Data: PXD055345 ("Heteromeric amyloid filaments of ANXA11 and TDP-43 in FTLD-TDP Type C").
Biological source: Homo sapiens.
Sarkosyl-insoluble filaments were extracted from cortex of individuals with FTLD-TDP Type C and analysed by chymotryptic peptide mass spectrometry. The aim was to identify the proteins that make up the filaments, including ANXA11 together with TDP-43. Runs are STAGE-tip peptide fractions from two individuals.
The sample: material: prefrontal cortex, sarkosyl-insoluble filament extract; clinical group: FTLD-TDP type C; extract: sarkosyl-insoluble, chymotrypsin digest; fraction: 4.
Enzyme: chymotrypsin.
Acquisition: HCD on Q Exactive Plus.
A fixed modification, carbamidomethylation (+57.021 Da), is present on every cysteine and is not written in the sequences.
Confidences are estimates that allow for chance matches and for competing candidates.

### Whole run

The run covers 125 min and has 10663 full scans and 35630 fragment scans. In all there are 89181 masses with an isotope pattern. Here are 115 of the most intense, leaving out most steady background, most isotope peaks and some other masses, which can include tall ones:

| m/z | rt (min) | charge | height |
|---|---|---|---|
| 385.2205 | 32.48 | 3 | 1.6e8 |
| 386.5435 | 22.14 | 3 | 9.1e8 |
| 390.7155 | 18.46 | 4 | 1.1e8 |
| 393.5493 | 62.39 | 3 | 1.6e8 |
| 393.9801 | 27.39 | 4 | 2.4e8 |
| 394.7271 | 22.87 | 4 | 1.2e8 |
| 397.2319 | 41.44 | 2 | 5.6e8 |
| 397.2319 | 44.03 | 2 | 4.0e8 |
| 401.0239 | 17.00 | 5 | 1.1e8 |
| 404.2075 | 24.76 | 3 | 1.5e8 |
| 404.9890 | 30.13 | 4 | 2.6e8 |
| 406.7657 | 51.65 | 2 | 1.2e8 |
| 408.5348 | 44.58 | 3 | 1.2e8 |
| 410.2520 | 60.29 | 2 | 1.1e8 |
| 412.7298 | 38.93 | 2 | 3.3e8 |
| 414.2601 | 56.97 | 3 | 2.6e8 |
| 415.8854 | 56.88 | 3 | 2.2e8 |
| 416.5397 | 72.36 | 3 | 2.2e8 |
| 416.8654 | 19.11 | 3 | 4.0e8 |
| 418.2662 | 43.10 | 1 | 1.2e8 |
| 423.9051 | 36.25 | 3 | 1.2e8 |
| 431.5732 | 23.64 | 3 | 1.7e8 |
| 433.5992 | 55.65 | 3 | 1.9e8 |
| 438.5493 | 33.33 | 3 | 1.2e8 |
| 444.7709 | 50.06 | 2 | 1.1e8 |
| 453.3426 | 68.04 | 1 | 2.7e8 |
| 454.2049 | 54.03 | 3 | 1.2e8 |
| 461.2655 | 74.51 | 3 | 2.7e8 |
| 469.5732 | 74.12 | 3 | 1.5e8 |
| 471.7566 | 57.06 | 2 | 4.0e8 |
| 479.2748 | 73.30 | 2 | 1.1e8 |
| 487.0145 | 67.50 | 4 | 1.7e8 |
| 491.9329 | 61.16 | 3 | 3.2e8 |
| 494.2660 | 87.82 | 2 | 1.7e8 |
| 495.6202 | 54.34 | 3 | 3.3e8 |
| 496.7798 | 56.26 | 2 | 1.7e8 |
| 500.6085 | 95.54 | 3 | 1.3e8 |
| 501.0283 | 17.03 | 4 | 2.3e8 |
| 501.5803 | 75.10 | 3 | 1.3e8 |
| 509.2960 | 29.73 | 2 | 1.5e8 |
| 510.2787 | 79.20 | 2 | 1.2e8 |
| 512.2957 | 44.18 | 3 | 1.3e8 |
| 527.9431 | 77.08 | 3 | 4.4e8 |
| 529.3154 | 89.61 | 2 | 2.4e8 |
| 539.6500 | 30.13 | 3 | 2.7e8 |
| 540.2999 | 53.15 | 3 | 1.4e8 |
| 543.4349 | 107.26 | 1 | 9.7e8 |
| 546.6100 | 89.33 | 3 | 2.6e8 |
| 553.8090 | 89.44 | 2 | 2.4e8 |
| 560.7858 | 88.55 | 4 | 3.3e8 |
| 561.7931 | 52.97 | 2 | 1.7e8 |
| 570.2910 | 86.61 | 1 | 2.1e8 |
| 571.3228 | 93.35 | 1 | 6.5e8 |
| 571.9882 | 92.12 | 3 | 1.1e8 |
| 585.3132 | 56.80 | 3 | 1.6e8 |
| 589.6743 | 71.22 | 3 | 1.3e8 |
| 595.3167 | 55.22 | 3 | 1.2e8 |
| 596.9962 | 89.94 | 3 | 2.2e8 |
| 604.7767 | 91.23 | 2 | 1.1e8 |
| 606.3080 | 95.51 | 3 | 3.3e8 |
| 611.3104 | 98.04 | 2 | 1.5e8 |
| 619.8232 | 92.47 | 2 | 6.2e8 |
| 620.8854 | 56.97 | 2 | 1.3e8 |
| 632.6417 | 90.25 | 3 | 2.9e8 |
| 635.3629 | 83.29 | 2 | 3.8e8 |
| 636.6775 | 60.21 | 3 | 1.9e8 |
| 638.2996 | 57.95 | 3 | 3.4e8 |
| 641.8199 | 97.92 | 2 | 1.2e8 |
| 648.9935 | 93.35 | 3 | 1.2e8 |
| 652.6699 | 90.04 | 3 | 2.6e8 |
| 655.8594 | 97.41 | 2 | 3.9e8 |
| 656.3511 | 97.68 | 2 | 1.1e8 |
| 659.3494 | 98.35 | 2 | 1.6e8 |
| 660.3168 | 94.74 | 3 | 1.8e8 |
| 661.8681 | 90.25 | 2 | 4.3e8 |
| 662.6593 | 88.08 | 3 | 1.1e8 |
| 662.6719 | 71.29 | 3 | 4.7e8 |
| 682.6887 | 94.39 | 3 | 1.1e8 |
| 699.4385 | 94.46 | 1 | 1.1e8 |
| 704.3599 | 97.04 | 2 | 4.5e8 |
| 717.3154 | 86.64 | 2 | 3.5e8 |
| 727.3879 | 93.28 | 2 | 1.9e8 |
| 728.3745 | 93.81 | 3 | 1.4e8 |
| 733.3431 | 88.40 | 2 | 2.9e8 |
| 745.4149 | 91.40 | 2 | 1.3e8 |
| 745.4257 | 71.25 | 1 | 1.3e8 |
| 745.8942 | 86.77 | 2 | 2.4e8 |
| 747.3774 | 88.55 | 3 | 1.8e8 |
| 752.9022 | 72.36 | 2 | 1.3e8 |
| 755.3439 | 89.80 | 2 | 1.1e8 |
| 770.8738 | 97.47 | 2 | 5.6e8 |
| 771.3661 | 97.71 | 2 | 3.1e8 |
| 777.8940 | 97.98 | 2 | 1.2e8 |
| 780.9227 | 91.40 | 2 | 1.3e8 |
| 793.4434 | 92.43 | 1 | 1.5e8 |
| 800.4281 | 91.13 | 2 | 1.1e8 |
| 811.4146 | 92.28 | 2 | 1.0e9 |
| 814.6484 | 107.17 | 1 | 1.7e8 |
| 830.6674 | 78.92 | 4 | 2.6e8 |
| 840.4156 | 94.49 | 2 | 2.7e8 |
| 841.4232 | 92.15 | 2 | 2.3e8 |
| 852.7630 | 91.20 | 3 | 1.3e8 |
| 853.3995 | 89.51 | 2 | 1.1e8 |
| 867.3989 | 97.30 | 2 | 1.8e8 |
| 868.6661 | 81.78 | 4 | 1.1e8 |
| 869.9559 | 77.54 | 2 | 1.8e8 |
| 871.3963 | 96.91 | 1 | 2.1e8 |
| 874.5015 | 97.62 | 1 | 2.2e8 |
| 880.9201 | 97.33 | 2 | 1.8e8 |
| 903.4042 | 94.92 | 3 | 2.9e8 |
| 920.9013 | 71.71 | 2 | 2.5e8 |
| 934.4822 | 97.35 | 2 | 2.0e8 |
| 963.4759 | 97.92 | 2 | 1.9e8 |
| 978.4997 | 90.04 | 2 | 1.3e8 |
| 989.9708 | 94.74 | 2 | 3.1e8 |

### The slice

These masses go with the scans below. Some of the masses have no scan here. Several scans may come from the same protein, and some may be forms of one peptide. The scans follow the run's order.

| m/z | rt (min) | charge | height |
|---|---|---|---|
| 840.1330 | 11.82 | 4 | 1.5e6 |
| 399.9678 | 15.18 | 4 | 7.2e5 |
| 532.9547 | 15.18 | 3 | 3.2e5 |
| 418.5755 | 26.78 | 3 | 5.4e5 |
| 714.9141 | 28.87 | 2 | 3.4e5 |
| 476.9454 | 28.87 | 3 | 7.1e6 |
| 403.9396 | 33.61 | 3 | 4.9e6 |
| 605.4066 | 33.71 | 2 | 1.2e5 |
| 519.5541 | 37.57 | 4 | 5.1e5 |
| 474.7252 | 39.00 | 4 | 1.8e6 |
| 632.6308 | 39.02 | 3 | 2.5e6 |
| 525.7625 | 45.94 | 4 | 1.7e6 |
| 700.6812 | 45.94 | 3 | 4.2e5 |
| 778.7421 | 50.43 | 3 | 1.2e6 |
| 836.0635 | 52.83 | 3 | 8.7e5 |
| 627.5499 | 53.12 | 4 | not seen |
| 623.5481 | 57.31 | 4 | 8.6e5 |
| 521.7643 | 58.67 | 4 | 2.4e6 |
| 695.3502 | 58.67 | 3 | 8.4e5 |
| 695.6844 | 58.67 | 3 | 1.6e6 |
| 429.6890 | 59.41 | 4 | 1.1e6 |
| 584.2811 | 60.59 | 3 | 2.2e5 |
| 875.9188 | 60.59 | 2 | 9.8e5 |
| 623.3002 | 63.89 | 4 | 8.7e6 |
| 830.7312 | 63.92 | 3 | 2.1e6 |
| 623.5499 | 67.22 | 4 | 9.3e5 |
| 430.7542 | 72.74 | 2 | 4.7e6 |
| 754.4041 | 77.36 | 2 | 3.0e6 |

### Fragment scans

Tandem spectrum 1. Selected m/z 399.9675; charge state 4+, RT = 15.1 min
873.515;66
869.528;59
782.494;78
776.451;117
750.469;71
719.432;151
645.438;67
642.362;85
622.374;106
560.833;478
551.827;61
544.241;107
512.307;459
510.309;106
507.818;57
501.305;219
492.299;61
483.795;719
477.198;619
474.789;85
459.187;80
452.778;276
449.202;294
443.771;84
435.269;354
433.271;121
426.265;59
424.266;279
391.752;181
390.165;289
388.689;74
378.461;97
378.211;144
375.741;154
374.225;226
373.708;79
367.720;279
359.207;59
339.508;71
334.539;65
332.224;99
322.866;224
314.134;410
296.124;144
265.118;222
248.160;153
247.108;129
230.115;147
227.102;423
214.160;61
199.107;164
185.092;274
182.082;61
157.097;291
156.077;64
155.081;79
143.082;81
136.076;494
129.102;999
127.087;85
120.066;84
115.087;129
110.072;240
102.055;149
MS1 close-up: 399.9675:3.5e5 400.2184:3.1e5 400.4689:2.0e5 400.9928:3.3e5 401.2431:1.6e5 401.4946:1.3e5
Peptide call: SPEYPGPSHRIKKT 99%
Source protein: Septin-7 (SEPTIN7, Q16181)
Explained peaks:
- y1, 120.066
- y2, 248.160
- y5, 645.438
- y6, 782.494
- y6(2+), 391.752
- y7, 869.528
- y7(2+), 435.269
- y8(2+), 483.795
- y8(3+), 322.866
- y9(2+), 512.307
- y10(2+), 560.833
- y10(3+), 374.225
- y11(2+), 642.362
- y13(4+), 378.211
- b2, 185.092
- b3, 314.134
- b4, 477.198
- y1-H2O, 102.055
- y7-H2O(2+), 426.265
- y8-H2O(2+), 474.789
- y10-H2O(2+), 551.827
- b3-H2O, 296.124
- b4-H2O, 459.187
- a2, 157.097
- a4, 449.202
- internal PG-CO, 127.087
- internal PG, 155.081
- internal PE-CO, 199.107
- internal PE, 227.102
- internal PEY, 390.165
- internal PEYPG, 544.241
- internal PSHRIK, 719.432
- H immonium, 110.072
- Y immonium, 136.076
- y13(4+)+i, 378.461

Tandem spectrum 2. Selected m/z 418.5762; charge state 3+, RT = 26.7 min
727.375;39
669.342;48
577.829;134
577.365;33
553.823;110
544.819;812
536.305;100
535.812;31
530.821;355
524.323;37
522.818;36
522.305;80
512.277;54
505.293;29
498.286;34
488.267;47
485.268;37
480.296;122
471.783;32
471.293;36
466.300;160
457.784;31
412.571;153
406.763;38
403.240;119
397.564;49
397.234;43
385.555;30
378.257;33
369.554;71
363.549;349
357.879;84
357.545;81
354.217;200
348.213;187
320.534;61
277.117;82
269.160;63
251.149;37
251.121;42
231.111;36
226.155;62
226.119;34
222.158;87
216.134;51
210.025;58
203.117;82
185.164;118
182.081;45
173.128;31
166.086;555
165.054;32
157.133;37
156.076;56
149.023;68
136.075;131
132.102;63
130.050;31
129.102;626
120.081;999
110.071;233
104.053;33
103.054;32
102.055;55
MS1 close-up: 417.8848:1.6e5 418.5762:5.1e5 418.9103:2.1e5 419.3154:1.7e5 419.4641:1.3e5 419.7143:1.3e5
Peptide call: RKSVKRGFEF 85% / something unlisted 15%
Source protein: Septin-7 (SEPTIN7, Q16181)
Explained peaks:
- y1, 166.086
- y8(2+), 485.268
- b6(2+), 378.257
- b7(2+), 406.763
- b8(2+), 480.296
- b9(2+), 544.819
- y2-H2O, 277.117
- b8-H2O(2+), 471.293
- b8-NH3(2+), 471.783
- b9-H2O(2+), 535.812
- b9-NH3(2+), 536.305
- precursor-H2O(3+), 412.571
- E immonium, 102.055
- F immonium, 120.081

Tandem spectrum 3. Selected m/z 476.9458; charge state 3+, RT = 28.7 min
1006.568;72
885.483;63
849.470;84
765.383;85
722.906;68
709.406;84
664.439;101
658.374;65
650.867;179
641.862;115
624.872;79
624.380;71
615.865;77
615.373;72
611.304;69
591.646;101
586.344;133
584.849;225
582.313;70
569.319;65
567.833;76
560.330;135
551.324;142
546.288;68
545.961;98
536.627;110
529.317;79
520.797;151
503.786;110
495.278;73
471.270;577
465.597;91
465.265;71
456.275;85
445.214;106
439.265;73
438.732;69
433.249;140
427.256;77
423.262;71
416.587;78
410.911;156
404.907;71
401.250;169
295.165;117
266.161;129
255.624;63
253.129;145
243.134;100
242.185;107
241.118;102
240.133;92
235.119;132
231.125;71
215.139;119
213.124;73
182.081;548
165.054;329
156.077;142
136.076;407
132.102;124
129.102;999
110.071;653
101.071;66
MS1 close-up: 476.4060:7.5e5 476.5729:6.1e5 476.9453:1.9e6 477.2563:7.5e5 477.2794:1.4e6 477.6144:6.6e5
Peptide call: KEIQEHKIKIY 99%
Source protein: Septin-7 (SEPTIN7, Q16181)
Explained peaks:
- y1, 182.081
- y2, 295.165
- y3, 423.262
- y5, 664.439
- y6(2+), 401.250
- y9(2+), 586.344
- y10(2+), 650.867
- b6, 765.383
- b8, 1006.568
- b8(2+), 503.786
- b9(2+), 567.833
- b10(2+), 624.380
- y8-H2O(2+), 520.797
- y10-H2O(2+), 641.862
- b2-H2O, 240.133
- b2-NH3, 241.118
- b5-NH3, 611.304
- b7-NH3(2+), 438.732
- b8-NH3(2+), 495.278
- b10-H2O(2+), 615.373
- b10-NH3(2+), 615.865
- precursor-NH3(3+), 471.270
- internal EI-CO, 215.139
- internal KI, 242.185
- internal EI, 243.134
- internal HK, 266.161
- Q immonium, 101.071
- H immonium, 110.071
- Y immonium, 136.076

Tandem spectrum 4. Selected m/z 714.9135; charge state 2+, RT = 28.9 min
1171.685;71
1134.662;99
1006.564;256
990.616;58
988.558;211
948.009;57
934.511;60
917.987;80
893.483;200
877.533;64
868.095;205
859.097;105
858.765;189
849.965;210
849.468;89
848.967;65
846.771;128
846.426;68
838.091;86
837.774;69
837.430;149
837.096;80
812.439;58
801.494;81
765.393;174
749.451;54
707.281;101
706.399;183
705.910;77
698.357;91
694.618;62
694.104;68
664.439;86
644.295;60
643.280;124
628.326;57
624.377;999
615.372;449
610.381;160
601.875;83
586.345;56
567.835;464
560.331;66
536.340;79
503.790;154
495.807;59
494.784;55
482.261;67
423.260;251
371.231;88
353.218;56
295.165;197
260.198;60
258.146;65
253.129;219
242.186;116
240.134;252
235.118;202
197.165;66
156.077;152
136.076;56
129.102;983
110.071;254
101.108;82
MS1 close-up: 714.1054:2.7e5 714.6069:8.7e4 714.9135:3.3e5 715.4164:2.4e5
Same neutral mass as scan 3, at another charge and at about the same time. The peaks in common include that scan's b8, b8(2+), b9(2+), b10(2+), y2, y3, y5 and y9(2+).
Peptide call: KEIQEHKIKIY 99%
Source protein: Septin-7 (SEPTIN7, Q16181)
Explained peaks:
- y2, 295.165
- y3, 423.260
- y4, 536.340
- y5, 664.439
- y6, 801.494
- y9, 1171.685
- y9(2+), 586.345
- b2, 258.146
- b3, 371.231
- b5, 628.326
- b6, 765.393
- b7, 893.483
- b8, 1006.564
- b8(2+), 503.790
- b9, 1134.662
- b9(2+), 567.835
- b10(2+), 624.377
- b2-H2O, 240.134
- b3-H2O, 353.218
- b4-NH3, 482.261
- b8-H2O, 988.558
- b8-H2O(2+), 494.784
- b10-H2O(2+), 615.372
- a1, 101.108
- precursor-H2O(2+), 705.910
- precursor-NH3(2+), 706.399
- internal KI, 242.186
- H immonium, 110.071
- Y immonium, 136.076

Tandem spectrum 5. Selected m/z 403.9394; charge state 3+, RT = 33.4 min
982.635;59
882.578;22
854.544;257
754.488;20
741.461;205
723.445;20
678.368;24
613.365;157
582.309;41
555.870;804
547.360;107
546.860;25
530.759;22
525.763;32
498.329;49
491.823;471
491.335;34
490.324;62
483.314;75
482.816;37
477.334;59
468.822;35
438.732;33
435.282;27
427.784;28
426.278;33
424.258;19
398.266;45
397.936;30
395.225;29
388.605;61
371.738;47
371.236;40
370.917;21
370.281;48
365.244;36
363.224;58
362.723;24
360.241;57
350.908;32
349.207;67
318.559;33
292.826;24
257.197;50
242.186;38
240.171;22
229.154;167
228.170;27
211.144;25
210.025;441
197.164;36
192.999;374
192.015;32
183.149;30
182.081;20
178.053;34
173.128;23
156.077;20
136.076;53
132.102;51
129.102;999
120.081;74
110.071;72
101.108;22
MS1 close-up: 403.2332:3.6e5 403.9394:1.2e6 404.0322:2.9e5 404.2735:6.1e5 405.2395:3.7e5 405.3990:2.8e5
Peptide call: VKKIKDRLPL 99%
Source protein: Septin-7 (SEPTIN7, Q16181)
Explained peaks:
- y1, 132.102
- y2, 229.154
- y5, 613.365
- y6, 741.461
- y6(2+), 371.236
- y7, 854.544
- y8, 982.635
- y8(2+), 491.823
- y9(2+), 555.870
- y9(3+), 370.917
- b2, 228.170
- b8(2+), 491.335
- y6-H2O, 723.445
- y6-NH3(2+), 362.723
- y8-NH3(2+), 483.314
- y9-H2O(2+), 546.860
- y9-NH3(2+), 547.360
- b2-NH3, 211.144
- b7-NH3(2+), 426.278
- b8-NH3(2+), 482.816
- precursor-H2O(3+), 397.936
- precursor-NH3(3+), 398.266
- internal KI, 242.186
- internal KK, 257.197
- internal KKI, 370.281
- K immonium, 101.108

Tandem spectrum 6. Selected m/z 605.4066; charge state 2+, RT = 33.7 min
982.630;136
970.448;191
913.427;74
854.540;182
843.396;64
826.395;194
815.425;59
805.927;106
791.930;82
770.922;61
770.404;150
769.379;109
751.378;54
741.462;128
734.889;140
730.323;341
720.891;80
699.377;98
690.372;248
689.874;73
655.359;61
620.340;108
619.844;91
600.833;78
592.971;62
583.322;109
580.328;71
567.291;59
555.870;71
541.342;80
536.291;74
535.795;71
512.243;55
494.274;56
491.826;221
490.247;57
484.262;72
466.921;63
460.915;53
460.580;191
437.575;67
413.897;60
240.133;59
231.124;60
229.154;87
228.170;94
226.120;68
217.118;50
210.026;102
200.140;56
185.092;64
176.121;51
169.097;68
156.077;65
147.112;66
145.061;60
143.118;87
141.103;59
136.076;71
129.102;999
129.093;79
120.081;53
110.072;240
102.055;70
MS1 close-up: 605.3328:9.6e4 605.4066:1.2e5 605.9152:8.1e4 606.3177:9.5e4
Same neutral mass as scan 5, in a different charge state and at about the same time. Shared peaks include that scan's b2, y2, y6, y7, y8, y8(2+) and y9(2+).
Peptide call: VKKIKDRLPL 90%
Source protein: Septin-7 (SEPTIN7, Q16181)
Explained peaks:
- y2, 229.154
- y6, 741.462
- y7, 854.540
- y8, 982.630
- y8(2+), 491.826
- y9(2+), 555.870
- b2, 228.170

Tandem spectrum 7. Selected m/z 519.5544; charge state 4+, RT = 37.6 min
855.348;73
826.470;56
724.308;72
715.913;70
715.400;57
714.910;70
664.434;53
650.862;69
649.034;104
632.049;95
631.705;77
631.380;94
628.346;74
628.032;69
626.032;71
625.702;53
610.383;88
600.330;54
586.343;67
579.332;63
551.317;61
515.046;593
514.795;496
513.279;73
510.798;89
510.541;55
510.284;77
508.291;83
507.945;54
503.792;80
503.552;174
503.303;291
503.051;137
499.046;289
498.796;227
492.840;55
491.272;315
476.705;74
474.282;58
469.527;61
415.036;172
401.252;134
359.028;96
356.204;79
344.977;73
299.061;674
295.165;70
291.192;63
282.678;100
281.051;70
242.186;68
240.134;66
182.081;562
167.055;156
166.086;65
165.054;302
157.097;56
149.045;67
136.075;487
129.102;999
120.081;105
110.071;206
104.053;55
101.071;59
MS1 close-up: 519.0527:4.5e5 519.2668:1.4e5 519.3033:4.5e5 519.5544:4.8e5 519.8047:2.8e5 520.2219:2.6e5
Peptide call: KKQIM[+15.9949]KEIQEHKIKIY selected as M+2 99%
Source protein: Septin-7 (SEPTIN7, Q16181)
Explained peaks:
- y1, 182.081
- y2, 295.165
- y5, 664.434
- y6(2+), 401.252
- y9(2+), 586.343
- y10(2+), 650.862
- y11(2+), 714.910
- y15(3+), 649.034
- b2(2+), 129.102
- b15(3+), 631.380
- b5-NH3, 628.346
- precursor-CH4SO(4+), 503.051
- precursor-NH3(4+), 514.795
- Q immonium, 101.071
- M immonium, 104.053
- H immonium, 110.071
- Y immonium, 136.075
- precursor-CH4SO(4+)+i, 503.303
- precursor-CH4SO(4+)+2i, 503.552
- precursor-NH3(4+)+i, 515.046

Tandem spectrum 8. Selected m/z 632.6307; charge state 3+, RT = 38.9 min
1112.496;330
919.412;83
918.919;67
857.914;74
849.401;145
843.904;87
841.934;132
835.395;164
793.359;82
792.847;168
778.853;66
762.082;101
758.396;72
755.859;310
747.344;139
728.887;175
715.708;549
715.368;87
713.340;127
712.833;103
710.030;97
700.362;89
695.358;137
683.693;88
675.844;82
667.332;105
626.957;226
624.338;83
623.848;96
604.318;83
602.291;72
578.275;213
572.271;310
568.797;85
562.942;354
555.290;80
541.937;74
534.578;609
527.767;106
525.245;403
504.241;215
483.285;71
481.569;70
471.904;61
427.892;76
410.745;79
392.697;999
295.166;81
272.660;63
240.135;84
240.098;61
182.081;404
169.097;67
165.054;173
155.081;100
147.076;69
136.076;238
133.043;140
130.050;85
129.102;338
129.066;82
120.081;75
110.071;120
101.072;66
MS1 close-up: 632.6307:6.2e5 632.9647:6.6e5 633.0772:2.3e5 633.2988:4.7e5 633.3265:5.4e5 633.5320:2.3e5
Peptide call: RRQMPDNRVQCCLY 85% / something unlisted 15%
Source protein: Septin-7 (SEPTIN7, Q16181)
Explained peaks:
- y1, 182.081
- y2, 295.166
- y8, 1112.496
- b6(2+), 392.697
- b8(2+), 527.767
- b13(2+), 857.914
- b4-NH3, 555.290
- b9-NH3(2+), 568.797
- b11-NH3(2+), 712.833
- b12-NH3(2+), 792.847
- b13-NH3(2+), 849.401
- precursor-NH3(3+), 626.957
- Q immonium, 101.072
- C(cam) immonium, 133.043
- Y immonium, 136.076
- b11-NH3(2+)+i, 713.340

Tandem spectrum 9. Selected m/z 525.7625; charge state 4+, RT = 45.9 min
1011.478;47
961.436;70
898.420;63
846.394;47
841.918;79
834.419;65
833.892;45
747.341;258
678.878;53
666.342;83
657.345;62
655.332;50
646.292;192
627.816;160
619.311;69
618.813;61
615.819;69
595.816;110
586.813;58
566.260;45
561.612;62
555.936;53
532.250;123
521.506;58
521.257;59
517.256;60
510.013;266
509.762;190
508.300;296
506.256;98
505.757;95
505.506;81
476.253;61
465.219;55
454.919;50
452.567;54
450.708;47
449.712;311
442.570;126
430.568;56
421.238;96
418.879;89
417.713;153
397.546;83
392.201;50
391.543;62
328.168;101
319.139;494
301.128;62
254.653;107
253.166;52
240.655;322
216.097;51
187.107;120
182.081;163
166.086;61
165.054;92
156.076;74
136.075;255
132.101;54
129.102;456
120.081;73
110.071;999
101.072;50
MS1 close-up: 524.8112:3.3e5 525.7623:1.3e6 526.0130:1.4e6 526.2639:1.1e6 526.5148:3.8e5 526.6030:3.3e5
Peptide call: IRTHM[+15.9949]QDLKDVTNNVHY 99%
Source protein: Septin-7 (SEPTIN7, Q16181)
Explained peaks:
- y1, 182.081
- y2, 319.139
- y4, 532.250
- y5, 646.292
- y6, 747.341
- y8, 961.436
- b4, 508.300
- b4(2+), 254.653
- b5, 655.332
- b5(2+), 328.168
- b6(2+), 392.201
- b7, 898.420
- b7(2+), 449.712
- b8(2+), 506.256
- b10(2+), 627.816
- b10(3+), 418.879
- b14(2+), 841.918
- b14(3+), 561.612
- y2-H2O, 301.128
- b2-NH3, 253.166
- b7-CH4SO, 834.419
- b10-H2O(2+), 618.813
- precursor-CH4SO(4+), 509.762
- precursor-H2O(4+), 521.257
- precursor-NH3(4+), 521.506
- internal TN, 216.097
- internal NNVH, 465.219
- Q immonium, 101.072
- H immonium, 110.071
- Y immonium, 136.075
- precursor-CH4SO(4+)+i, 510.013
- b10-H2O(2+)+i, 619.311

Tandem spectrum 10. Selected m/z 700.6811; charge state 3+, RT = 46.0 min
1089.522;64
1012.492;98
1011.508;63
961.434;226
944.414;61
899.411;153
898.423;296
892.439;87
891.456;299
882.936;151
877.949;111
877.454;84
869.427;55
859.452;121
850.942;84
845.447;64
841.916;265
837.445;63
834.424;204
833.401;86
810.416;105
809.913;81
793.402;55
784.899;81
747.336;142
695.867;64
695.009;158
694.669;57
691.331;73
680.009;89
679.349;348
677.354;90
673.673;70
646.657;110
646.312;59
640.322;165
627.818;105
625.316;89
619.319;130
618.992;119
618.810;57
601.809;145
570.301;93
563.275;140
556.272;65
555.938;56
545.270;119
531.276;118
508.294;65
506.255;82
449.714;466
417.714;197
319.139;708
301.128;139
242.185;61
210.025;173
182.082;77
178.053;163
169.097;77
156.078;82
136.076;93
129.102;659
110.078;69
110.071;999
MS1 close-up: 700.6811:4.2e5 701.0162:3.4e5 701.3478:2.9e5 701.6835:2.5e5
Same neutral mass as scan 9, at another charge and at about the same time. The peaks in common include scan 9's b7(2+), b8(2+), b10(2+), b14(2+), y1, y2, y6 and y8.
Peptide call: IRTHM[+15.9949]QDLKDVTNNVHY 99%
Source protein: Septin-7 (SEPTIN7, Q16181)
Explained peaks:
- y1, 182.082
- y2, 319.139
- y6, 747.336
- y8, 961.434
- y9, 1089.522
- y9(2+), 545.270
- y10(2+), 601.809
- b4, 508.294
- b7, 898.423
- b7(2+), 449.714
- b8, 1011.508
- b8(2+), 506.255
- b9(2+), 570.301
- b10(2+), 627.818
- b11(2+), 677.354
- b13(2+), 784.899
- b14(2+), 841.916
- b15(2+), 891.456
- y2-H2O, 301.128
- y8-NH3, 944.414
- b7-CH4SO, 834.424
- b10-H2O(2+), 618.810
- b14-NH3(2+), 833.401
- b15-NH3(2+), 882.936
- precursor-CH4SO(3+), 679.349
- precursor-H2O(3+), 694.669
- precursor-NH3(3+), 695.009
- internal LK, 242.185
- H immonium, 110.071
- Y immonium, 136.076

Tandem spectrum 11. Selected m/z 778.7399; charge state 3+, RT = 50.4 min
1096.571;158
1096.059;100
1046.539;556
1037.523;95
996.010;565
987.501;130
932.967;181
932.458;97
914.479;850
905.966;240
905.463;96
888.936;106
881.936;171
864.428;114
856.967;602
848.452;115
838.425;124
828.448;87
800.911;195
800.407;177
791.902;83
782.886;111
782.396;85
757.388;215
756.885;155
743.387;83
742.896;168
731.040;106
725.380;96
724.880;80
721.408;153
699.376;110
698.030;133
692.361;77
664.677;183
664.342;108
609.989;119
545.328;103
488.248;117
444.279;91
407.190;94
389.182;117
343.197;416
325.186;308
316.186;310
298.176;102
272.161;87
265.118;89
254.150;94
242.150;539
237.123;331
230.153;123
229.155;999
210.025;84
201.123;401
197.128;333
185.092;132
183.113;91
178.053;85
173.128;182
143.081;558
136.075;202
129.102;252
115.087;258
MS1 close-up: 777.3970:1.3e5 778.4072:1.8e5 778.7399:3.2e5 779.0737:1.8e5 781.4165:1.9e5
Peptide call: AAVTYN[+0.9840]GVDNNKNKGQLTKSPL selected as M+1 90%
Source protein: Septin-7 (SEPTIN7, Q16181)
Explained peaks:
- y2, 229.155
- y3, 316.186
- y4, 444.279
- y5, 545.328
- y13(2+), 721.408
- y15(2+), 828.448
- y16(2+), 856.967
- y17(2+), 914.479
- y18(2+), 996.010
- y19(2+), 1046.539
- y19(3+), 698.030
- y20(2+), 1096.059
- b2, 143.081
- b3, 242.150
- b4, 343.197
- y3-H2O, 298.176
- y16-NH3(2+), 848.452
- y17-NH3(2+), 905.966
- y18-NH3(2+), 987.501
- y19-H2O(2+), 1037.523
- b4-H2O, 325.186
- b5-H2O, 488.248
- a2, 115.087
- internal VT-CO, 173.128
- internal VT-H2O, 183.113
- internal SP, 185.092
- internal VT, 201.123
- internal TY-CO, 237.123
- internal AVT-H2O, 254.150
- internal TY, 265.118
- internal AVT, 272.161
- Y immonium, 136.075

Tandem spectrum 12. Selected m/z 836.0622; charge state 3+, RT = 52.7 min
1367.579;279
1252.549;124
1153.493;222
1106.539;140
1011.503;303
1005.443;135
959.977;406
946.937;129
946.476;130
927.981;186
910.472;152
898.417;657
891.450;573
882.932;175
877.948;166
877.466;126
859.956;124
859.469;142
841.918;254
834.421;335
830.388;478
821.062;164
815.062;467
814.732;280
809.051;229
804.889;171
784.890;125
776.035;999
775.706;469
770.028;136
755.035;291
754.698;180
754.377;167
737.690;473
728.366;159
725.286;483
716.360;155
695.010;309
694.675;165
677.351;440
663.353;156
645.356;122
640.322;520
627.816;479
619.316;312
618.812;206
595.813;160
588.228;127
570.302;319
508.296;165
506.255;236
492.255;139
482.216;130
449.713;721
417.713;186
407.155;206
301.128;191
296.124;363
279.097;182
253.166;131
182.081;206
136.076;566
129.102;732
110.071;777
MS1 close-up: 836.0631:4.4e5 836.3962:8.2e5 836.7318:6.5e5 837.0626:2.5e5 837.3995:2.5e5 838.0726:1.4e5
Relative to scan 10, this peptide measures about 406.14 Da heavier. Shared peaks include that scan's b8(2+), b9(2+), b10(2+), b11(2+), b13(2+), b14(2+), b15(2+) and y1. Moved by the same mass, divided by the ion's charge: that scan's y2 to 725.286 (y5 here), y6 to 1153.493 (y9 here), y8 to 1367.579 (y11 here), y10(2+) to 804.889 (y13(2+) here).
Peptide call: IRTHM[+15.9949]QDLKDVTNNVHYENY 99%
Source protein: Septin-7 (SEPTIN7, Q16181)
Explained peaks:
- y1, 182.081
- y2, 296.124
- y4, 588.228
- y5, 725.286
- y9, 1153.493
- y10, 1252.549
- y11, 1367.579
- y13(2+), 804.889
- b4, 508.296
- b7, 898.417
- b7(2+), 449.713
- b8, 1011.503
- b8(2+), 506.255
- b9(2+), 570.302
- b10(2+), 627.816
- b11(2+), 677.351
- b13(2+), 784.890
- b14(2+), 841.918
- b15(2+), 891.450
- b16(2+), 959.977
- y2-NH3, 279.097
- y3-H2O, 407.155
- b2-NH3, 253.166
- b7-CH4SO, 834.421
- b10-H2O(2+), 618.812
- b15-NH3(2+), 882.932
- precursor-CH4SO(3+), 814.732
- precursor-NH3(3+), 830.388
- internal HY, 301.128
- H immonium, 110.071
- Y immonium, 136.076
- b10-H2O(2+)+i, 619.316
- precursor-CH4SO(3+)+i, 815.062

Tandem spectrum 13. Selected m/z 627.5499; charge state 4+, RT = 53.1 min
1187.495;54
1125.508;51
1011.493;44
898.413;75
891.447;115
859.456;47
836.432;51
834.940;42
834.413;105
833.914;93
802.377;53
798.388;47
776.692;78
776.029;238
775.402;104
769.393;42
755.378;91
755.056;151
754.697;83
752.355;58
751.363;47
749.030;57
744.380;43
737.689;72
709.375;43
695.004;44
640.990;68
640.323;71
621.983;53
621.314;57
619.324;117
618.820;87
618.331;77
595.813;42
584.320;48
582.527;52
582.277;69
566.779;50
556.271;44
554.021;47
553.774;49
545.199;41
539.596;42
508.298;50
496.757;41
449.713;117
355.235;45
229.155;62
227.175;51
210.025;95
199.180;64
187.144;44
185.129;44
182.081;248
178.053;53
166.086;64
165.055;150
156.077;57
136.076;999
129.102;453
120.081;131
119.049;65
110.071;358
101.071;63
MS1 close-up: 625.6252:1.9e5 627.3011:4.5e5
Peptide call: IRTHM[+15.9949]QDLKDVTNNVHYENY selected as M+1 85% / something unlisted 15%
Source protein: Septin-7 (SEPTIN7, Q16181)
Explained peaks:
- y1, 182.081
- b4, 508.298
- b7, 898.413
- b7(2+), 449.713
- b8, 1011.493
- b15(2+), 891.447
- b16(3+), 640.323
- b18(3+), 737.689
- Q immonium, 101.071
- H immonium, 110.071
- Y immonium, 136.076

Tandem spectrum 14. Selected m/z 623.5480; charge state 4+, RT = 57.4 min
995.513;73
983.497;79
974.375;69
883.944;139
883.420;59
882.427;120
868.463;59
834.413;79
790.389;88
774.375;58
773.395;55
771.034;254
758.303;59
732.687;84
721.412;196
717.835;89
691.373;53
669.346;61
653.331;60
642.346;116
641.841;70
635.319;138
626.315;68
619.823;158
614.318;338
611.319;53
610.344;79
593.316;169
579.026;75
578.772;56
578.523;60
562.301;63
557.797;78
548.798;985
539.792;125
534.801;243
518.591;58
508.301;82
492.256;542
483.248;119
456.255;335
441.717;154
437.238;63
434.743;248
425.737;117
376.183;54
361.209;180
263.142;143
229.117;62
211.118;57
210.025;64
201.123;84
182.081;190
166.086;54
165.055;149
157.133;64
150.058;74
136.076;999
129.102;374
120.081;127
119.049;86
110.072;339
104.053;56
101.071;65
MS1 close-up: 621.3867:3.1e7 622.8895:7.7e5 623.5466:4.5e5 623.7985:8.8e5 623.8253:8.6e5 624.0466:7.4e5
Peptide call: IRTHMQDLKDVTN[+0.9840]NVHYENY 50% / IRTHMQDLKDVTNN[+0.9840]VHYENY 45%
Source protein: Septin-7 (SEPTIN7, Q16181)
Explained peaks (best match):
- y1, 182.081
- b4, 508.301
- b7, 882.427
- b7(2+), 441.717
- b8, 995.513
- b9(2+), 562.301
- b10(2+), 619.823
- b11(2+), 669.346
- b13(3+), 518.591
- b14(2+), 834.413
- b15(2+), 883.944
- b16(3+), 635.319
- b18(3+), 732.687
- Q immonium, 101.071
- M immonium, 104.053
- H immonium, 110.072
- Y immonium, 136.076

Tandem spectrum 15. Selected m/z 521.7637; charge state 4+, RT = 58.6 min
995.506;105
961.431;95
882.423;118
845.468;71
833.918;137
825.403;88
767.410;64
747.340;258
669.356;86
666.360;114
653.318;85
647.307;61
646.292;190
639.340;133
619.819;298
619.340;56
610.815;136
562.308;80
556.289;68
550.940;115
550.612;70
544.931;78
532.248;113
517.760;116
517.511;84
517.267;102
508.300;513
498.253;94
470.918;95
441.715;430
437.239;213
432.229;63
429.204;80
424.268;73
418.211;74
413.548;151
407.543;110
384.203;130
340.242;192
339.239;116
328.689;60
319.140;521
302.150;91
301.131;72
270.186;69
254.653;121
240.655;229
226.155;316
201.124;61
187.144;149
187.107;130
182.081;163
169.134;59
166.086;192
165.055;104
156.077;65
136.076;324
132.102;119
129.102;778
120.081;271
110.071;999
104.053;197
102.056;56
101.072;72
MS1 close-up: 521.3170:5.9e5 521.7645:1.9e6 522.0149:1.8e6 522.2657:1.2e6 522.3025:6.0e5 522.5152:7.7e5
Relative to scan 9, this peptide measures about 16.00 Da lighter. The peaks in common include scan 9's b4, b4(2+), y1, y2, y4, y5, y6 and y8. Shifted by that mass, divided by the ion's charge: that scan's b5 to 639.340, b6(2+) to 384.203, b7 to 882.423, b7(2+) to 441.715, b8(2+) to 498.253.
Peptide call: IRTHMQDLKDVTNNVHY 99%
Source protein: Septin-7 (SEPTIN7, Q16181)
Explained peaks:
- y1, 182.081
- y2, 319.140
- y3, 418.211
- y4, 532.248
- y5, 646.292
- y6, 747.340
- y8, 961.431
- y14(4+), 429.204
- b4, 508.300
- b4(2+), 254.653
- b5, 639.340
- b6(2+), 384.203
- b7, 882.423
- b7(2+), 441.715
- b8, 995.506
- b8(2+), 498.253
- b9(2+), 562.308
- b10(2+), 619.819
- b10(3+), 413.548
- b11(2+), 669.356
- b14(2+), 833.918
- b14(3+), 556.289
- y2-H2O, 301.131
- b10-H2O(2+), 610.815
- b14-NH3(2+), 825.403
- precursor-H2O(4+), 517.267
- precursor-NH3(4+), 517.511
- internal VT, 201.124
- Q immonium, 101.072
- M immonium, 104.053
- H immonium, 110.071
- Y immonium, 136.076
- precursor-NH3(4+)+i, 517.760

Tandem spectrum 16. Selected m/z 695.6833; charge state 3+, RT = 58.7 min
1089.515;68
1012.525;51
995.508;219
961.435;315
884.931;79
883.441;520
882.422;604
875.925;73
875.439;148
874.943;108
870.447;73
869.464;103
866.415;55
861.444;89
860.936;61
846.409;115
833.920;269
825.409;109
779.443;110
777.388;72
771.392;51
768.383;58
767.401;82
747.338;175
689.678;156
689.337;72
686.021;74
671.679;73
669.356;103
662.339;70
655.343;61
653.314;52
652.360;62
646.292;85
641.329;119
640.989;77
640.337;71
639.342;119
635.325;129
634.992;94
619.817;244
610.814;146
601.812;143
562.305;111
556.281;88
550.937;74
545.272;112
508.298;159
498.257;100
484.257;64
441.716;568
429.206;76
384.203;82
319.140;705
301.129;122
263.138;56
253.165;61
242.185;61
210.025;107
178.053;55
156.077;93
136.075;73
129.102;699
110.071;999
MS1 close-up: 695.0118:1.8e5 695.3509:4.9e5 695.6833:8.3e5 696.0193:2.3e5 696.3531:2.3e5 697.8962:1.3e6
Peptide call: IRTHMQDLKDVTNNVHY selected as M+1 99%
Source protein: Septin-7 (SEPTIN7, Q16181)
Explained peaks:
- y2, 319.140
- y5, 646.292
- y6, 747.338
- y7, 846.409
- y8, 961.435
- y9(2+), 545.272
- y10(2+), 601.812
- b4, 508.298
- b5, 639.342
- b6, 767.401
- b6(2+), 384.203
- b7, 882.422
- b7(2+), 441.716
- b8, 995.508
- b8(2+), 498.257
- b9(2+), 562.305
- b10(2+), 619.817
- b11(2+), 669.356
- b14(2+), 833.920
- y2-H2O, 301.129
- b2-NH3, 253.165
- b10-H2O(2+), 610.814
- b13-NH3(2+), 768.383
- b14-NH3(2+), 825.409
- b15-NH3(2+), 874.943
- precursor-H2O(3+), 689.337
- precursor-NH3(3+), 689.678
- internal LK, 242.185
- internal VTNN, 429.206
- H immonium, 110.071
- Y immonium, 136.075
- b15-NH3(2+)+i, 875.439

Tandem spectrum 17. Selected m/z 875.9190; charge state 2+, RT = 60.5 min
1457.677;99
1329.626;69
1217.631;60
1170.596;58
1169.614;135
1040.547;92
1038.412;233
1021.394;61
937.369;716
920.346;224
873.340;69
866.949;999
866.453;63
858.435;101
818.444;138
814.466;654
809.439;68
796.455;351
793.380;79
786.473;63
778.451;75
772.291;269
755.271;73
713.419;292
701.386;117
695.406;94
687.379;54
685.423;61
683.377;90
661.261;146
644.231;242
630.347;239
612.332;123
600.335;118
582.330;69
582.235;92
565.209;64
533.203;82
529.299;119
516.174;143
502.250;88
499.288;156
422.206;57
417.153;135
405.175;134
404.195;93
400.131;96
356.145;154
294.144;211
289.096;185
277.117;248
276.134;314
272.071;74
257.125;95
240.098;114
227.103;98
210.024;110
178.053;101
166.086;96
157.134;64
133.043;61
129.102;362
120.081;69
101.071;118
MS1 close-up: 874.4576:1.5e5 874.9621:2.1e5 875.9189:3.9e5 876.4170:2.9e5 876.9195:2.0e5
Peptide call: IAKADTLTPEECQQF 99%
Source protein: Septin-7 (SEPTIN7, Q16181)
Explained peaks:
- y1, 166.086
- y2, 294.144
- y3, 422.206
- y4, 582.235
- y7, 937.369
- y8, 1038.412
- b5, 499.288
- b6, 600.335
- b7, 713.419
- b8, 814.466
- b10, 1040.547
- b11, 1169.614
- b12, 1329.626
- b13, 1457.677
- b14(2+), 793.380
- y2-H2O, 276.134
- y2-NH3, 277.117
- y3-H2O, 404.195
- y3-NH3, 405.175
- y4-NH3, 565.209
- y7-NH3, 920.346
- y8-NH3, 1021.394
- b6-H2O, 582.330
- b7-H2O, 695.406
- b8-H2O, 796.455
- a2, 157.134
- a7, 685.423
- a8, 786.473
- internal PE, 227.103
- internal QQ, 257.125
- internal CQ, 289.096
- internal PEE, 356.145
- internal CQQ, 417.153
- internal PEEC, 516.174
- internal PEECQ, 644.231
- internal PEECQQ, 772.291
- Q immonium, 101.071
- F immonium, 120.081
- C(cam) immonium, 133.043

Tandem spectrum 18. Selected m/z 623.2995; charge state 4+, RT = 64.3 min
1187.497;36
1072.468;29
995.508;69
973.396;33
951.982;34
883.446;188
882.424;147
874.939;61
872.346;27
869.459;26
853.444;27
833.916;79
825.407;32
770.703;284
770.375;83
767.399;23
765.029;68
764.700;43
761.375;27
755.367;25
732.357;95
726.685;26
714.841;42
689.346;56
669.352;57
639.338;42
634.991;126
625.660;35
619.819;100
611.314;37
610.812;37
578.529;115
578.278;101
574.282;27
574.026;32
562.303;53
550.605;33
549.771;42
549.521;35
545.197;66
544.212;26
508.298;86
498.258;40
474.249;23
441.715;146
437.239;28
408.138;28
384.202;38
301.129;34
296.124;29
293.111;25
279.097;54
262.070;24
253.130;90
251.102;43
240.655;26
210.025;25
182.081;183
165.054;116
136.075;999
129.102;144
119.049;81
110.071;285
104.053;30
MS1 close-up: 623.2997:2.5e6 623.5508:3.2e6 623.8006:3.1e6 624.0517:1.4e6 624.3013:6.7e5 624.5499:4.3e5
Relative to scan 12, the neutral mass is about 16.00 Da lighter. The peaks in common include scan 12's b4, y1 and y2. Shifted by that mass, divided by the ion's charge: scan 12's b7 to 882.424, b7(2+) to 441.715, b8 to 995.508, b8(2+) to 498.258, b9(2+) to 562.303.
Peptide call: IRTHMQDLKDVTNNVHYENY 99%
Source protein: Septin-7 (SEPTIN7, Q16181)
Explained peaks:
- y1, 182.081
- y2, 296.124
- b4, 508.298
- b5, 639.338
- b6, 767.399
- b6(2+), 384.202
- b7, 882.424
- b7(2+), 441.715
- b8, 995.508
- b8(2+), 498.258
- b9(2+), 562.303
- b10(2+), 619.819
- b11(2+), 669.352
- b14(2+), 833.916
- b15(2+), 883.446
- b16(2+), 951.982
- b16(3+), 634.991
- b17(3+), 689.346
- b18(3+), 732.357
- b19(3+), 770.375
- y2-NH3, 279.097
- y3-NH3, 408.138
- b10-H2O(2+), 610.812
- b14-NH3(2+), 825.407
- b15-NH3(2+), 874.939
- internal YE, 293.111
- internal HY, 301.129
- internal HYEN, 544.212
- M immonium, 104.053
- H immonium, 110.071
- Y immonium, 136.075
- b10-H2O(2+)+i, 611.314

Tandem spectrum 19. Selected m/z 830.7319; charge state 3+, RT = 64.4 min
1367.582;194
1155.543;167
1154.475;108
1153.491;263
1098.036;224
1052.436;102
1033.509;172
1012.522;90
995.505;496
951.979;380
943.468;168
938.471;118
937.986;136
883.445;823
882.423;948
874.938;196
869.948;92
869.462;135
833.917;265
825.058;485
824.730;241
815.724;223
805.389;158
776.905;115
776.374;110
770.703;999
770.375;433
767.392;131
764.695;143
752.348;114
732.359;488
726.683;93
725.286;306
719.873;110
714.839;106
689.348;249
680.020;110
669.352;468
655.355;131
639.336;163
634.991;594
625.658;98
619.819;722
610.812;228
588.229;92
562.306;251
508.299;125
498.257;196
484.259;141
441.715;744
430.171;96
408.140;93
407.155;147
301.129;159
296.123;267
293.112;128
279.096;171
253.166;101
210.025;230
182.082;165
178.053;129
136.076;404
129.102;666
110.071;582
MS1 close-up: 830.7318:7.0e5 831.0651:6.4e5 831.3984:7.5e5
The same neutral mass as scan 18, in a different charge state and at about the same time. Shared peaks include that scan's b9(2+), b10(2+), b11(2+), b14(2+), b15(2+), b16(2+), y1 and y2.
Peptide call: IRTHMQDLKDVTNNVHYENY 99%
Source protein: Septin-7 (SEPTIN7, Q16181)
Explained peaks:
- y1, 182.082
- y2, 296.123
- y4, 588.229
- y5, 725.286
- y8, 1052.436
- y9, 1153.491
- y11, 1367.582
- b4, 508.299
- b5, 639.336
- b6, 767.392
- b7, 882.423
- b7(2+), 441.715
- b8, 995.505
- b8(2+), 498.257
- b9(2+), 562.306
- b10(2+), 619.819
- b11(2+), 669.352
- b12(2+), 719.873
- b13(2+), 776.905
- b14(2+), 833.917
- b15(2+), 883.445
- b16(2+), 951.979
- b17(2+), 1033.509
- b18(2+), 1098.036
- y2-NH3, 279.096
- y3-H2O, 407.155
- y3-NH3, 408.140
- b2-NH3, 253.166
- b10-H2O(2+), 610.812
- b15-NH3(2+), 874.938
- b16-NH3(2+), 943.468
- precursor-H2O(3+), 824.730
- precursor-NH3(3+), 825.058
- internal YE, 293.112
- internal HY, 301.129
- internal HYE, 430.171
- H immonium, 110.071
- Y immonium, 136.076

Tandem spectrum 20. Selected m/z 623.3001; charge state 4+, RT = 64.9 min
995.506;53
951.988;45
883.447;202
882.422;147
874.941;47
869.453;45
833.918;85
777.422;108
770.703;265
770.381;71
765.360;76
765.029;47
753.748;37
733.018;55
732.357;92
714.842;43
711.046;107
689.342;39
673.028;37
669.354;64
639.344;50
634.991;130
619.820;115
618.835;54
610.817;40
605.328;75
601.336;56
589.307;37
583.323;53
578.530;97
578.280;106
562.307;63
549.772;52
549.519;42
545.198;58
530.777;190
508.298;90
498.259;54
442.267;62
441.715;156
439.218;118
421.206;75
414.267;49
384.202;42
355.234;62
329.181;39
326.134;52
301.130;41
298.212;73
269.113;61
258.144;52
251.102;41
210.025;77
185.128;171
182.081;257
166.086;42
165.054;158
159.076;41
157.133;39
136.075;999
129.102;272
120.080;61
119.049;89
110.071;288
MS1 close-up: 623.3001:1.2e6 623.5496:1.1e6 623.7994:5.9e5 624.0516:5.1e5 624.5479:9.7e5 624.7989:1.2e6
Same precursor as scan 18. Shared peaks include that scan's b14(2+), b15(2+), b16(2+), b16(3+), b17(3+), b18(3+), b19(3+) and y1.
Peptide call: IRTHMQDLKDVTNNVHYENY 99%
Source protein: Septin-7 (SEPTIN7, Q16181)
Explained peaks:
- y1, 182.081
- b4, 508.298
- b5, 639.344
- b6(2+), 384.202
- b7, 882.422
- b7(2+), 441.715
- b8, 995.506
- b8(2+), 498.259
- b9(2+), 562.307
- b10(2+), 619.820
- b11(2+), 669.354
- b14(2+), 833.918
- b15(2+), 883.447
- b15(3+), 589.307
- b16(2+), 951.988
- b16(3+), 634.991
- b17(3+), 689.342
- b18(3+), 732.357
- b19(3+), 770.381
- b10-H2O(2+), 610.817
- b15-NH3(2+), 874.941
- internal HY, 301.130
- H immonium, 110.071
- Y immonium, 136.075

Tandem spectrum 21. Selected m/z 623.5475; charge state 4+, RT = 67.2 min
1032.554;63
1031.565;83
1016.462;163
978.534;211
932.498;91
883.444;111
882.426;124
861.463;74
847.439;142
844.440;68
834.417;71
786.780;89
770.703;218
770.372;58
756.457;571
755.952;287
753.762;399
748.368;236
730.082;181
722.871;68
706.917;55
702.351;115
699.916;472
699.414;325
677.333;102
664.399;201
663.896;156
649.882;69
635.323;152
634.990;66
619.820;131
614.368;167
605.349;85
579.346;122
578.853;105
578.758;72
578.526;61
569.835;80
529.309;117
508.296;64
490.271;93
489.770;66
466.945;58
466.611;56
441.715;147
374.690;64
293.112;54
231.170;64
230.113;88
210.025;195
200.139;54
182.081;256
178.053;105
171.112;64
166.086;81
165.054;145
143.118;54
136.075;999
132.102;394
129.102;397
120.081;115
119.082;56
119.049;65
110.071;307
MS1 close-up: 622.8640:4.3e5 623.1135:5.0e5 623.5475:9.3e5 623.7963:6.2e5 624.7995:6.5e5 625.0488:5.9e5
Peptide call: IRTHMQDLKDVTNN[+0.9840]VHYENY 35% / IRTHMQDLKDVTN[+0.9840]NVHYENY 30% / IRTHMQDLKDVTNNVHYEN[+0.9840]Y 20% / something unlisted 15%
Source protein: Septin-7 (SEPTIN7, Q16181)
Explained peaks (best match):
- y1, 182.081
- b4, 508.296
- b7, 882.426
- b7(2+), 441.715
- b10(2+), 619.820
- b14(2+), 834.417
- b16(3+), 635.323
- b19(3+), 770.703
- H immonium, 110.071
- Y immonium, 136.075

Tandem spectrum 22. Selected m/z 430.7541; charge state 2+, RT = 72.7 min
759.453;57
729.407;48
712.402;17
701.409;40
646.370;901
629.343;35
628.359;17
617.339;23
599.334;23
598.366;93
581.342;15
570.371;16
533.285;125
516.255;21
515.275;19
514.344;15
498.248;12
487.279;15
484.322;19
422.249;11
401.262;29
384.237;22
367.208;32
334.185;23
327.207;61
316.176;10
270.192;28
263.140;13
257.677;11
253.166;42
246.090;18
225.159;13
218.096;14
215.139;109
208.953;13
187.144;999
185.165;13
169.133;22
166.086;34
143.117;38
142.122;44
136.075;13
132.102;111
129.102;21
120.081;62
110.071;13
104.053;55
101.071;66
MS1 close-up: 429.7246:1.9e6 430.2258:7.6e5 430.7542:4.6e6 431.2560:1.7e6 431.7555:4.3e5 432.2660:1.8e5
Peptide call: TILRNML 99%
Source protein: Septin-7 (SEPTIN7, Q16181)
Explained peaks:
- y1, 132.102
- y2, 263.140
- y4, 533.285
- y5, 646.370
- y6, 759.453
- b2, 215.139
- b4, 484.322
- b5, 598.366
- b6, 729.407
- y4-H2O, 515.275
- y4-NH3, 516.255
- y5-NH3, 629.343
- b5-NH3, 581.342
- a2, 187.144
- a5, 570.371
- a6, 701.409
- internal NM-CO, 218.096
- internal NM, 246.090
- internal LR, 270.192
- internal LRN, 384.237
- M immonium, 104.053

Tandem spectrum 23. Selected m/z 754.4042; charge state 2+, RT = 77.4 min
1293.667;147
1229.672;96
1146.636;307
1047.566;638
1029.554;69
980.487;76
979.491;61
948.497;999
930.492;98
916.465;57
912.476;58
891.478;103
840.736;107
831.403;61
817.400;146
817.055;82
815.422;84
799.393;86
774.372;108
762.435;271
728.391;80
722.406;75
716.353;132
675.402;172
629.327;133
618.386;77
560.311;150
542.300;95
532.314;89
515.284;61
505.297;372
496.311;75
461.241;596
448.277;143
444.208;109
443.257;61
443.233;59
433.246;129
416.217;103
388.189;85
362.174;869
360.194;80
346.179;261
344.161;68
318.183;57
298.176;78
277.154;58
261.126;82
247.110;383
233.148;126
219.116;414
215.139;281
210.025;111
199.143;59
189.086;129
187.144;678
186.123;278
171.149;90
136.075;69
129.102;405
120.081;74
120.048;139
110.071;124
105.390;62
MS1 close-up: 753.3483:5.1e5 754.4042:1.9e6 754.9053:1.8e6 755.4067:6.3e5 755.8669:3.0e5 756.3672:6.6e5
Peptide call: TLM[+15.9949]VVGESGLGKSTL 99%
Source protein: Septin-7 (SEPTIN7, Q16181) (or a close relative)
Explained peaks:
- y2, 233.148
- y4, 448.277
- y5, 505.297
- y6, 618.386
- y7, 675.402
- y8, 762.435
- y9, 891.478
- y10, 948.497
- y11, 1047.566
- y12, 1146.636
- y13, 1293.667
- b2, 215.139
- b3, 362.174
- b4, 461.241
- b5, 560.311
- y10-H2O, 930.492
- y11-H2O, 1029.554
- y11-H2O(2+), 515.284
- y13-CH4SO, 1229.672
- b3-CH4SO, 298.176
- b3-H2O, 344.161
- b4-H2O, 443.233
- b5-CH4SO, 496.311
- b5-H2O, 542.300
- b13-H2O(2+), 629.327
- a2, 187.144
- a4, 433.246
- a5, 532.314
- precursor-CH4SO(2+), 722.406
- internal VV-CO, 171.149
- internal GK, 186.123
- internal ST, 189.086
- internal VV, 199.143
- internal M[+15.9949]V-CO, 219.116
- internal M[+15.9949]V, 247.110
- internal LM[+15.9949], 261.126
- internal M[+15.9949]VV, 346.179
- internal LM[+15.9949]V, 360.194

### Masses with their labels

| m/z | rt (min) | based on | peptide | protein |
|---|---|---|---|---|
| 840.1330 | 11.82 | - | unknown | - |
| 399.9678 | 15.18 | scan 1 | SPEYPGPSHRIKKT | SEPTIN7 |
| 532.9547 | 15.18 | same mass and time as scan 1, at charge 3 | SPEYPGPSHRIKKT | SEPTIN7 |
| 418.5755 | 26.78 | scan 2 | RKSVKRGFEF | SEPTIN7 |
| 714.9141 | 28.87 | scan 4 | KEIQEHKIKIY | SEPTIN7 |
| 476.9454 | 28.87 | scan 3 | KEIQEHKIKIY | SEPTIN7 |
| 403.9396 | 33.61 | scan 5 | VKKIKDRLPL | SEPTIN7 |
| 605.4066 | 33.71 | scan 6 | VKKIKDRLPL | SEPTIN7 |
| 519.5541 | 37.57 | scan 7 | KKQIM[+15.9949]KEIQEHKIKIY selected as M+2 | SEPTIN7 |
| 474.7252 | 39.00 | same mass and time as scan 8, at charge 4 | RRQMPDNRVQCCLY | SEPTIN7 |
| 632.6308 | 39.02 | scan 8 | RRQMPDNRVQCCLY | SEPTIN7 |
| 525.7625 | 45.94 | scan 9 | IRTHM[+15.9949]QDLKDVTNNVHY | SEPTIN7 |
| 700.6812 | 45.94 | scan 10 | IRTHM[+15.9949]QDLKDVTNNVHY | SEPTIN7 |
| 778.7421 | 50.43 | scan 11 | AAVTYN[+0.9840]GVDNNKNKGQLTKSPL selected as M+1 | SEPTIN7 |
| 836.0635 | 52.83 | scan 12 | IRTHM[+15.9949]QDLKDVTNNVHYENY | SEPTIN7 |
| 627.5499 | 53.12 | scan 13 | IRTHM[+15.9949]QDLKDVTNNVHYENY selected as M+1 | SEPTIN7 |
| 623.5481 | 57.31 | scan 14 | IRTHMQDLKDVTN[+0.9840]NVHYENY (site uncertain) | SEPTIN7 |
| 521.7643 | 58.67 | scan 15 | IRTHMQDLKDVTNNVHY | SEPTIN7 |
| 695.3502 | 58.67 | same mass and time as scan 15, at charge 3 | IRTHMQDLKDVTNNVHY | SEPTIN7 |
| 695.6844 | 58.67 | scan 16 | IRTHMQDLKDVTNNVHY selected as M+1 | SEPTIN7 |
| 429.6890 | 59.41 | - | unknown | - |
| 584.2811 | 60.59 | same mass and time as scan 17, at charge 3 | IAKADTLTPEECQQF | SEPTIN7 |
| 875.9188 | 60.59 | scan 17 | IAKADTLTPEECQQF | SEPTIN7 |
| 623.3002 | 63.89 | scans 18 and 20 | IRTHMQDLKDVTNNVHYENY | SEPTIN7 |
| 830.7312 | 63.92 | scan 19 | IRTHMQDLKDVTNNVHYENY | SEPTIN7 |
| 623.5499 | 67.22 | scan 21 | IRTHMQDLKDVTNN[+0.9840]VHYENY (site uncertain) | SEPTIN7 |
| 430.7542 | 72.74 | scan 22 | TILRNML | SEPTIN7 |
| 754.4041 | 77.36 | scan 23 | TLM[+15.9949]VVGESGLGKSTL | SEPTIN7 (or a close relative) |

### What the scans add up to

- Scans 1, 2, 3, 4, 5, 6, 7, 8, 9, 10, 11, 12, 13, 14, 15, 16, 17, 18, 19, 20, 21, 22 and 23: 12 peptides of Septin-7 (SEPTIN7, Q16181). These scans cover residues 42-66, 77-90, 150-163, 193-223, 237-246, 283-309 and 315-336 of its 437 residues. 1 of the peptides could also come from a close relative.